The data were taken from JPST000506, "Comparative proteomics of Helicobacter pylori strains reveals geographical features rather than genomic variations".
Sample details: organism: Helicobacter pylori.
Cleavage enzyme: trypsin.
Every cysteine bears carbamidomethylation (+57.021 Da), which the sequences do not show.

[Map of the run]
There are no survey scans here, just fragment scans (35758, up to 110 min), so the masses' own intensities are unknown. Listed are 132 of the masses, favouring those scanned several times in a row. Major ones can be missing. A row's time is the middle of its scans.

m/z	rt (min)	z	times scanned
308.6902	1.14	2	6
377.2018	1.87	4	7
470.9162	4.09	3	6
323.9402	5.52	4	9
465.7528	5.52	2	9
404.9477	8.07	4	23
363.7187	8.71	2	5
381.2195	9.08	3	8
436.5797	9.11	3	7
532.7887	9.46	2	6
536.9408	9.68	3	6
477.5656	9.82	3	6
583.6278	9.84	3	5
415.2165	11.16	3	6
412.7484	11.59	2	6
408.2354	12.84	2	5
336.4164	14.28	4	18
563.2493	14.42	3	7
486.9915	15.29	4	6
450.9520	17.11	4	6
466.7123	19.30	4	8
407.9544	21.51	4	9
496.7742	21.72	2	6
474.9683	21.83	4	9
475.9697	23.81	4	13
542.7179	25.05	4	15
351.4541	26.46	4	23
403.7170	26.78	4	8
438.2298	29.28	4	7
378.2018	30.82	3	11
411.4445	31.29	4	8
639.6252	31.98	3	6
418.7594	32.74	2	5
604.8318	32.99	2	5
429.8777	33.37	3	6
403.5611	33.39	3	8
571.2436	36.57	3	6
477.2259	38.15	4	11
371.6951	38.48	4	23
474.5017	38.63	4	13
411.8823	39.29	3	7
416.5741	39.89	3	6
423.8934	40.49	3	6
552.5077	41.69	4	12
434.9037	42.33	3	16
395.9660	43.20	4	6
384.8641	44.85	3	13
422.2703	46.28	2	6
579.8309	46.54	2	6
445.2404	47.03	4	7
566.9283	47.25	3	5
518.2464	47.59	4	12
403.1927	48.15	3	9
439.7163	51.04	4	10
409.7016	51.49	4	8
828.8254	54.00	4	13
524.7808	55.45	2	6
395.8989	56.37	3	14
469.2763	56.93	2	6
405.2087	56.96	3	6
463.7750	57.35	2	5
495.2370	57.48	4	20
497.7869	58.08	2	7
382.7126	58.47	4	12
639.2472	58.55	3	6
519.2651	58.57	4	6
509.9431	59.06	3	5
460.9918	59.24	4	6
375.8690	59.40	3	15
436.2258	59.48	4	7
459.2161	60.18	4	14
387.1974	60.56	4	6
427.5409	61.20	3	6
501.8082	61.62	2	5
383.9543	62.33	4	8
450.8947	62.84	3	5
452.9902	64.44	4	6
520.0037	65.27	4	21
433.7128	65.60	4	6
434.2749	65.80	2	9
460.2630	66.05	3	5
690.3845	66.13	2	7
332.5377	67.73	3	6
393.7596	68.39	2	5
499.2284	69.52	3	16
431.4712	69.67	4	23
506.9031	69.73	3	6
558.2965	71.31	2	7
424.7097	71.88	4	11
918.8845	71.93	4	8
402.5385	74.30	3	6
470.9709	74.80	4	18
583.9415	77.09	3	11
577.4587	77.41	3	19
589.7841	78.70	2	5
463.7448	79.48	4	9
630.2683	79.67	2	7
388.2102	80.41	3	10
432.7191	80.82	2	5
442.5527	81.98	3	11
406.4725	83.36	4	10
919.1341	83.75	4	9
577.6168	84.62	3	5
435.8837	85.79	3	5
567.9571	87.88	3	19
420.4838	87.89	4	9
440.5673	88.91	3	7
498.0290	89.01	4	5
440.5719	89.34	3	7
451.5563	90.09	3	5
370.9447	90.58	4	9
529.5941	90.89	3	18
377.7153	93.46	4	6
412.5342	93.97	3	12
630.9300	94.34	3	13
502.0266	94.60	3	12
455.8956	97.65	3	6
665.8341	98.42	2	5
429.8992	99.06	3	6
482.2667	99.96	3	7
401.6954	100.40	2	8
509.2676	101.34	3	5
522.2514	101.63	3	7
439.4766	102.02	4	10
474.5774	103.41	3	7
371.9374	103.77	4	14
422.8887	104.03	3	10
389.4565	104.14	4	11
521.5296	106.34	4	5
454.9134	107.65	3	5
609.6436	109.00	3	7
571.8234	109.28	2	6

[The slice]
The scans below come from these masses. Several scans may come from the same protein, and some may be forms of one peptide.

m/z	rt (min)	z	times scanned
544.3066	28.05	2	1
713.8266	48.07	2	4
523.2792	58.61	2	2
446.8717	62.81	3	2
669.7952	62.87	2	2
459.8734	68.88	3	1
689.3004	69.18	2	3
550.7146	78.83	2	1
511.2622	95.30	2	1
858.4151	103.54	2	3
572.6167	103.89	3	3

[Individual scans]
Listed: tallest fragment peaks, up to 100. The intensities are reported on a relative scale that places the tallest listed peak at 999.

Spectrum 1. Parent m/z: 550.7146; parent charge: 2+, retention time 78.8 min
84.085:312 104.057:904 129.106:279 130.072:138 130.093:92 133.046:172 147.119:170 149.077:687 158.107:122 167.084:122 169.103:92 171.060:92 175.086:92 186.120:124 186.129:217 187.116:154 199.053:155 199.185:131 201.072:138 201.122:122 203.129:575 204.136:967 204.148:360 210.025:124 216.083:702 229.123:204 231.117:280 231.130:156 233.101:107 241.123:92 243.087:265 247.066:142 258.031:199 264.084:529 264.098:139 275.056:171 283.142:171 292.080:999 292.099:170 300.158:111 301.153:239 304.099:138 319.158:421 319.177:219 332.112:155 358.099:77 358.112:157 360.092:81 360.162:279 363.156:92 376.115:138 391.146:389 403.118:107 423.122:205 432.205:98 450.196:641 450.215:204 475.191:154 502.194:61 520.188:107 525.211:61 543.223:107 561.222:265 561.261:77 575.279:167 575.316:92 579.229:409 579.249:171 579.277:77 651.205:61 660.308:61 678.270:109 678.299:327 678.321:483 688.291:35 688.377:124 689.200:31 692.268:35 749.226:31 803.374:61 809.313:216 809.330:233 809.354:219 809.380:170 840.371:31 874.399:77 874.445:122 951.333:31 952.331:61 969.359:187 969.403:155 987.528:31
Matches:
  MCMVEMDGK (0.99)
From: NADH-quinone oxidoreductase subunit G (F7218_03820, A0A7K1P0K7)
Interpreted peaks: 204.136 is y2 | 319.158 is y3 | 450.196 is y4 | 579.249 is y5 | 678.321 is y6 | 809.354 is y7 | 969.403 is y8 | 292.080 is b2 | 423.122 is b3 | 301.153 is y3-H2O | 660.308 is y6-H2O | 264.084 is a2 | 304.099 is MDG internal | 360.162 is MVE internal | 391.146 is CMV internal | 475.191 is VEMD internal

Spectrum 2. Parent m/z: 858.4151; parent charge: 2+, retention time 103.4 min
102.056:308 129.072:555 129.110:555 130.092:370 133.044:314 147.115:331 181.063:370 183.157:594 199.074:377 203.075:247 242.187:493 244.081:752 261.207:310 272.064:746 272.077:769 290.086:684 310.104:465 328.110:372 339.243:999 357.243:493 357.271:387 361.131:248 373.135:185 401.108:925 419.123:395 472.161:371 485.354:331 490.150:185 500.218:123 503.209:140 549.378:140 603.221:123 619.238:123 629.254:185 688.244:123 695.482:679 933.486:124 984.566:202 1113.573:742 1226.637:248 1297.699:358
Matches:
  ECEAIECEPIKPLK (0.99)
From: a variant or close relative of NADH-quinone oxidoreductase subunit G (F7218_03820, A0A7K1P0K7)
Interpreted peaks: 147.115 is y1 | 357.243 is y3 | 485.354 is y4 | 695.482 is y6 | 984.566 is y8 | 1297.699 is y11 | 290.086 is b2 | 419.123 is b3 | 242.187 is y2-H2O | 339.243 is y3-H2O | 272.077 is b2-H2O | 401.108 is b3-H2O | 472.161 is b4-H2O | 102.056 is a1 | 500.218 is CEPI internal | 549.378 is PIKPL internal | 133.044 is imm. C(cam)

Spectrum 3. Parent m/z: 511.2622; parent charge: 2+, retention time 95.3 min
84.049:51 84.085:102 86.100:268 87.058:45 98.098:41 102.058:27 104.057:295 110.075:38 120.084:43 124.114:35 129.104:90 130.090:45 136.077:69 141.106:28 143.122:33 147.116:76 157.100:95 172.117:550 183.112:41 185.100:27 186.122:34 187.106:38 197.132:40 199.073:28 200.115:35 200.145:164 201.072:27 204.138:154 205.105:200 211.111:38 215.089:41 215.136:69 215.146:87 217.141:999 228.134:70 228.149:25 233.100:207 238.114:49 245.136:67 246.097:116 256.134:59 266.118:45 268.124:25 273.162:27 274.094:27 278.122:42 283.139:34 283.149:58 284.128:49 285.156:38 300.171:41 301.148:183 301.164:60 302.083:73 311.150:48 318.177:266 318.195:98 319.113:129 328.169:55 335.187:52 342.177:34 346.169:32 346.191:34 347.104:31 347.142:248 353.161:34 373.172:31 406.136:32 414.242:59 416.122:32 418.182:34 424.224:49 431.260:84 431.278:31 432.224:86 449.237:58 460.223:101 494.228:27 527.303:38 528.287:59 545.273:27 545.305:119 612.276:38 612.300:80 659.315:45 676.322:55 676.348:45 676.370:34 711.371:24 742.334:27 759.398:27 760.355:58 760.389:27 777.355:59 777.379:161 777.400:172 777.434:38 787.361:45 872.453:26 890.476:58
Matches:
  MITMNINGK (0.99)
From: NADH-quinone oxidoreductase subunit G (F7218_03820, A0A7K1P0K7)
Interpreted peaks: 204.138 is y2 | 318.177 is y3 | 431.260 is y4 | 545.305 is y5 | 676.348 is y6 | 777.400 is y7 | 890.476 is y8 | 245.136 is b2 | 129.104 is y1-H2O | 187.106 is y2-NH3 | 301.148 is y3-NH3 | 414.242 is y4-NH3 | 528.287 is y5-NH3 | 659.315 is y6-NH3 | 760.355 is y7-NH3 | 872.453 is y8-H2O | 328.169 is b3-H2O | 217.141 is a2 | 285.156 is ING internal | 342.177 is NIN internal | 347.142 is TMN internal | 460.223 is ITMN internal

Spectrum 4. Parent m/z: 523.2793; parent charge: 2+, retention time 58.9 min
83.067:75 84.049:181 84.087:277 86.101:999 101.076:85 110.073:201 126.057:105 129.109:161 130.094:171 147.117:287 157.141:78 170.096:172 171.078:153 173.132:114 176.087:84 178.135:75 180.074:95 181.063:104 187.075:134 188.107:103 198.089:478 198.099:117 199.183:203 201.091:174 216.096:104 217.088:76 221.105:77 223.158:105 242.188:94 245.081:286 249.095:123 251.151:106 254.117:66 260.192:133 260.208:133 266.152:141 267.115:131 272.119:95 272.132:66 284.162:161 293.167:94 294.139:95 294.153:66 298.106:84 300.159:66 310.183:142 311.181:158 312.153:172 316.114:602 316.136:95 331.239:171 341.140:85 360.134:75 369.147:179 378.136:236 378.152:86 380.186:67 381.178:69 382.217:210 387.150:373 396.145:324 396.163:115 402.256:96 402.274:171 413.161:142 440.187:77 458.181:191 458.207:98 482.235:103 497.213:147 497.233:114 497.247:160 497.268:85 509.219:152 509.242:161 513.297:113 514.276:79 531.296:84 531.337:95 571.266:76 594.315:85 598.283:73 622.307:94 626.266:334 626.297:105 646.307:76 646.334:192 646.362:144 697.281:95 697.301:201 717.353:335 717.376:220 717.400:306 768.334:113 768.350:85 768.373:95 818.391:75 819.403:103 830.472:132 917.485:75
Matches:
  QSIADEAALK (0.99)
From: a variant or close relative of NADH-quinone oxidoreductase subunit G (F7218_03820, A0A7K1P0K7)
Interpreted peaks: 331.239 is y3 | 402.274 is y4 | 646.334 is y6 | 717.376 is y7 | 830.472 is y8 | 917.485 is y9 | 216.096 is b2 | 242.188 is y2-H2O | 513.297 is y5-H2O | 198.089 is b2-H2O | 312.153 is b3-NH3 | 497.233 is b5-H2O | 626.266 is b6-H2O | 697.301 is b7-H2O | 768.350 is b8-H2O | 514.276 is prec-H2O^2

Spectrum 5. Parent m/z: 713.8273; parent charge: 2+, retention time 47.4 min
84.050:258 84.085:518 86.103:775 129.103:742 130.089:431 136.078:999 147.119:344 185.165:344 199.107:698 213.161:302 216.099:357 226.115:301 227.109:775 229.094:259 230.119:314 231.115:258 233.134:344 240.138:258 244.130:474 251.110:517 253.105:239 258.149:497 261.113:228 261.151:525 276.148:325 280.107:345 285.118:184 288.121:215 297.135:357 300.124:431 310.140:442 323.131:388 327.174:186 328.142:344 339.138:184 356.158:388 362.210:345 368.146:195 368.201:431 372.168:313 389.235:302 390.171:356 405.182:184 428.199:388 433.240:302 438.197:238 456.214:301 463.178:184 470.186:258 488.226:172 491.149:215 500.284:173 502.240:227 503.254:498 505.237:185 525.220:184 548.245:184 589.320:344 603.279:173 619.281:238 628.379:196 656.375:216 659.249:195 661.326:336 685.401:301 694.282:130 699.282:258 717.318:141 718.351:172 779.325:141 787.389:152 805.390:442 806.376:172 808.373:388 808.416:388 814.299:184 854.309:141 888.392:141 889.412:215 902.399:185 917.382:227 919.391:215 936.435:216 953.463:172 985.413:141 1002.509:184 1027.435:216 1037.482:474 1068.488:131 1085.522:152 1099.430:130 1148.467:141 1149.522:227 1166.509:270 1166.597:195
Matches:
  YPETQFNNATNK (0.99)
From: NADH-quinone oxidoreductase subunit G (F7218_03820, A0A7K1P0K7)
Interpreted peaks: 261.151 is y2 | 362.210 is y3 | 433.240 is y4 | 661.326 is y6 | 936.435 is y8 | 1037.482 is y9 | 390.171 is b3 | 619.281 is b5 | 1166.509 is b10 | 129.103 is y1-H2O | 244.130 is y2-NH3 | 1149.522 is y10-NH3 | 136.078 is imm. Y

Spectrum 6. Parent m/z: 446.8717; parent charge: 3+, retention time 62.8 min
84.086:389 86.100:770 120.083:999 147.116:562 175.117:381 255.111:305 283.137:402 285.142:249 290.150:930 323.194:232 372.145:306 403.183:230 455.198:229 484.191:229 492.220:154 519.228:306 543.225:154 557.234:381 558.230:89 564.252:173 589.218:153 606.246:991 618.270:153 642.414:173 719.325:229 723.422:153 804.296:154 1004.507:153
Matches:
  AQGDFTINSDDR (0.99)
From: a variant or close relative of NADH-quinone oxidoreductase subunit G (F7218_03820, A0A7K1P0K7)
Interpreted peaks: 175.117 is y1 | 290.150 is y2 | 606.246 is y5 | 719.325 is y6 | 372.145 is b4 | 519.228 is b5 | 589.218 is y5-NH3 | 120.083 is imm. F

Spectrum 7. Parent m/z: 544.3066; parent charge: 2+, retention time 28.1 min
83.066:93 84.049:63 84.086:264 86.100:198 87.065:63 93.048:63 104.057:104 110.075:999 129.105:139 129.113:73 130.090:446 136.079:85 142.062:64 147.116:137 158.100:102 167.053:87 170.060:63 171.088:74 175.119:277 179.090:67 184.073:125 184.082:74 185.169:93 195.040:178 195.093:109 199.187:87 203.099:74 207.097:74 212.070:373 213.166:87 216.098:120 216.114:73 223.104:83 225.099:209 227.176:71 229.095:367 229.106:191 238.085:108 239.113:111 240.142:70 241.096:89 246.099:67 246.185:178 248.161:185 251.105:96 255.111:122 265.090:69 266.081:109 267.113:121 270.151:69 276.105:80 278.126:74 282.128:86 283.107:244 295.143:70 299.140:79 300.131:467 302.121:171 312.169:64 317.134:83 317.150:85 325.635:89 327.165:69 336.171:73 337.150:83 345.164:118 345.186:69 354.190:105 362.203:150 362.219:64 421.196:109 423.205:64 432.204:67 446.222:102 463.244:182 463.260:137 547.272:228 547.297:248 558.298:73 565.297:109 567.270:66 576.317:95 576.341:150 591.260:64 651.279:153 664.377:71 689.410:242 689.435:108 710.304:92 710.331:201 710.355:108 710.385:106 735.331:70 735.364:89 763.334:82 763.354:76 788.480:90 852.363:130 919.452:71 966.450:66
Matches:
  NNAVILTNTK (0.99)
From: NADH-quinone oxidoreductase subunit G (F7218_03820, A0A7K1P0K7)
Interpreted peaks: 147.116 is y1 | 248.161 is y2 | 362.203 is y3 | 463.244 is y4 | 576.341 is y5 | 689.410 is y6 | 788.480 is y7 | 229.095 is b2 | 300.131 is b3 | 446.222 is y4-NH3 | 212.070 is b2-NH3 | 283.107 is b3-NH3

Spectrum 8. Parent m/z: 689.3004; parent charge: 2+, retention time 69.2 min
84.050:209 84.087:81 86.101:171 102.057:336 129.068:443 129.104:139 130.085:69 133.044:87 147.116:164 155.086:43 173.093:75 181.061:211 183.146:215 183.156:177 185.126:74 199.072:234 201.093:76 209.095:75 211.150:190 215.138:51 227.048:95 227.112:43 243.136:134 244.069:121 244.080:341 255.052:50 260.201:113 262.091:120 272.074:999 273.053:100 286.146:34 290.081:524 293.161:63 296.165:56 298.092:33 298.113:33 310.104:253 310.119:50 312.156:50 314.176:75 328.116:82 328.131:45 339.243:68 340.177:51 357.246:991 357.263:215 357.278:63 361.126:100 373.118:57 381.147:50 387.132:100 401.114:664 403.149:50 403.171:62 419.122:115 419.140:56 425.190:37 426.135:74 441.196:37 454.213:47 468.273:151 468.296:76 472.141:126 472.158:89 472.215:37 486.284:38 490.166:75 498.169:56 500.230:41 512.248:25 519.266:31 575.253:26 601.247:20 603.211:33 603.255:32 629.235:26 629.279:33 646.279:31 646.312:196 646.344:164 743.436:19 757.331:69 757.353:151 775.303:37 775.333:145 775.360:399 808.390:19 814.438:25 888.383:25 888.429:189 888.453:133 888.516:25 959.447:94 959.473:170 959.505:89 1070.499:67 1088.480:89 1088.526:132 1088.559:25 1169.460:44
Compared with scan 2, this peptide measures about 338.23 Da lighter. The peaks in common include scan 2's b2, b3 and y3. Shifted by that mass: scan 2's y11 to 959.473 (y8 here).
Matches:
  ECEAIECEPIK (0.99)
From: a variant or close relative of NADH-quinone oxidoreductase subunit G (F7218_03820, A0A7K1P0K7)
Interpreted peaks: 260.201 is y2 | 357.246 is y3 | 486.284 is y4 | 646.312 is y5 | 775.360 is y6 | 888.453 is y7 | 959.473 is y8 | 1088.526 is y9 | 290.081 is b2 | 419.122 is b3 | 490.166 is b4 | 603.255 is b5 | 130.085 is y1-NH3 | 468.273 is y4-H2O | 757.353 is y6-H2O | 1070.499 is y9-H2O | 272.074 is b2-H2O | 401.114 is b3-H2O | 472.158 is b4-H2O | 262.091 is a2 | 185.126 is AI internal | 387.132 is CEP internal | 133.044 is imm. C(cam)

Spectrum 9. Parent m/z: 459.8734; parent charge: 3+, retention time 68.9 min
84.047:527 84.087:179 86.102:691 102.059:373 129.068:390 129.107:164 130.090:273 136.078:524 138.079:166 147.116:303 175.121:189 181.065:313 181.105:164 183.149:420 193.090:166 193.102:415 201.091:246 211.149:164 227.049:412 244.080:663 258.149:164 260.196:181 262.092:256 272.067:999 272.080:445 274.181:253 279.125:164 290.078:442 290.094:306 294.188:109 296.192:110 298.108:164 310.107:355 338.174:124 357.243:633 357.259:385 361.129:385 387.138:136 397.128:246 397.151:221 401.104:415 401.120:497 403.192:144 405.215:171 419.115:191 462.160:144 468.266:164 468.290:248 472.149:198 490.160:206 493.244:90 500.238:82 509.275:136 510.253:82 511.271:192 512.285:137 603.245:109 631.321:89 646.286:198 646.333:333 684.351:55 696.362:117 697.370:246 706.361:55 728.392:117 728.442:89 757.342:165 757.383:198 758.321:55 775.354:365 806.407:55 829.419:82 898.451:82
The same neutral mass as scan 8, at another charge and at about the same time. Shared peaks include scan 8's b2, b3, b4, b5, y2, y3 and y6.
Matches:
  ECEAIECEPIK (0.99)
From: a variant or close relative of NADH-quinone oxidoreductase subunit G (F7218_03820, A0A7K1P0K7)
Interpreted peaks: 260.196 is y2 | 357.243 is y3 | 646.333 is y5 | 775.354 is y6 | 290.078 is b2 | 419.115 is b3 | 490.160 is b4 | 603.245 is b5 | 468.290 is y4-H2O | 757.342 is y6-H2O | 272.067 is b2-H2O | 401.120 is b3-H2O | 472.149 is b4-H2O | 462.160 is a4

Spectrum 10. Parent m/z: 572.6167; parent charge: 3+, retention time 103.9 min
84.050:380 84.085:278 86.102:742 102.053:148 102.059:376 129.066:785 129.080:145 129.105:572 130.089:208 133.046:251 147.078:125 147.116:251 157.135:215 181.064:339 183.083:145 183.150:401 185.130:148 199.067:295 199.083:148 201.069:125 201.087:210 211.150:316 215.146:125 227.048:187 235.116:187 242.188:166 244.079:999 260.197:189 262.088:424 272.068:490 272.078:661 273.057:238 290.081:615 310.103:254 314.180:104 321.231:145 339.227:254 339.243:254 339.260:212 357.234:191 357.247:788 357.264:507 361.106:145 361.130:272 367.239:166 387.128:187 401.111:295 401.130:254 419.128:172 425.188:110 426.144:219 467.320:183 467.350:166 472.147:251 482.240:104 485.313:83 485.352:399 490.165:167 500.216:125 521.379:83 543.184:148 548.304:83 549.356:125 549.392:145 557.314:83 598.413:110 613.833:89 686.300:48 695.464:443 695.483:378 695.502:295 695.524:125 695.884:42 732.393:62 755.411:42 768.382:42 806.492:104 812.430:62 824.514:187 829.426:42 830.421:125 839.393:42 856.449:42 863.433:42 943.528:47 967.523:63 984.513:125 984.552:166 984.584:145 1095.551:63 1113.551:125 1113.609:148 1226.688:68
Same neutral mass as scan 2, at another charge. Recurring here: scan 2's b2, b3, y3, y4, y6 and y8.
Matches:
  ECEAIECEPIKPLK (0.99)
From: a variant or close relative of NADH-quinone oxidoreductase subunit G (F7218_03820, A0A7K1P0K7)
Interpreted peaks: 260.197 is y2 | 357.247 is y3 | 485.352 is y4 | 695.483 is y6 | 824.514 is y7 | 984.552 is y8 | 1113.609 is y9 | 1226.688 is y10 | 613.833 is y10^2 | 290.081 is b2 | 419.128 is b3 | 490.165 is b4 | 130.089 is y1-NH3 | 242.188 is y2-H2O | 967.523 is y8-NH3 | 548.304 is y9-H2O^2 | 272.068 is b2-H2O | 401.111 is b3-H2O | 472.147 is b4-H2O | 102.053 is a1 | 262.088 is a2 | 500.216 is CEPI internal

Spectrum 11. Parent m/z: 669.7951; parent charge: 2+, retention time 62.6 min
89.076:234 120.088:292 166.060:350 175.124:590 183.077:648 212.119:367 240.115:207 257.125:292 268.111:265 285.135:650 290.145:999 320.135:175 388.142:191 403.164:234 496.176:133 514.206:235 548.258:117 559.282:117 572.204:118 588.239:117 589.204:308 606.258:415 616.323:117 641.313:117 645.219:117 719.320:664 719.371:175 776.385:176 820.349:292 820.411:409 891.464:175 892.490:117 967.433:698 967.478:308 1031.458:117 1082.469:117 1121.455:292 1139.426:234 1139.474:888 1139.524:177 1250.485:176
The same neutral mass as scan 6, at another charge and at about the same time. Recurring here: scan 6's y2, y5 and y6.
Matches:
  AQGDFTINSDDR (0.99)
From: a variant or close relative of NADH-quinone oxidoreductase subunit G (F7218_03820, A0A7K1P0K7)
Interpreted peaks: 290.145 is y2 | 606.258 is y5 | 719.320 is y6 | 967.433 is y8 | 1082.469 is y9 | 1139.474 is y10 | 257.125 is b3 | 388.142 is y3-NH3 | 588.239 is y5-H2O | 183.077 is b2-NH3 | 1031.458 is b10-H2O

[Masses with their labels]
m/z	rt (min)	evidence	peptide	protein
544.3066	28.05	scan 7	NNAVILTNTK	NADH-quinone oxidoreductase subunit G (A0A7K1P0K7)
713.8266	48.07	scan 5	YPETQFNNATNK	NADH-quinone oxidoreductase subunit G (A0A7K1P0K7)
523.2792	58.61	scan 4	QSIADEAALK	a variant or close relative of NADH-quinone oxidoreductase subunit G (A0A7K1P0K7)
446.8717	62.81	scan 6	AQGDFTINSDDR	a variant or close relative of NADH-quinone oxidoreductase subunit G (A0A7K1P0K7)
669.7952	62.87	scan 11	AQGDFTINSDDR	a variant or close relative of NADH-quinone oxidoreductase subunit G (A0A7K1P0K7)
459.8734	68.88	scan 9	ECEAIECEPIK	a variant or close relative of NADH-quinone oxidoreductase subunit G (A0A7K1P0K7)
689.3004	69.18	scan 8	ECEAIECEPIK	a variant or close relative of NADH-quinone oxidoreductase subunit G (A0A7K1P0K7)
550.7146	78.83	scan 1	MCMVEMDGK	NADH-quinone oxidoreductase subunit G (A0A7K1P0K7)
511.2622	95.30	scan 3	MITMNINGK	NADH-quinone oxidoreductase subunit G (A0A7K1P0K7)
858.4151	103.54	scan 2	ECEAIECEPIKPLK	a variant or close relative of NADH-quinone oxidoreductase subunit G (A0A7K1P0K7)
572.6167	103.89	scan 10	ECEAIECEPIKPLK	a variant or close relative of NADH-quinone oxidoreductase subunit G (A0A7K1P0K7)

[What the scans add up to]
- Scans 1, 2, 3, 4, 5, 6, 7, 8, 9, 10 and 11: 8 peptides of NADH-quinone oxidoreductase subunit G (F7218_03820, A0A7K1P0K7) or of its close relatives.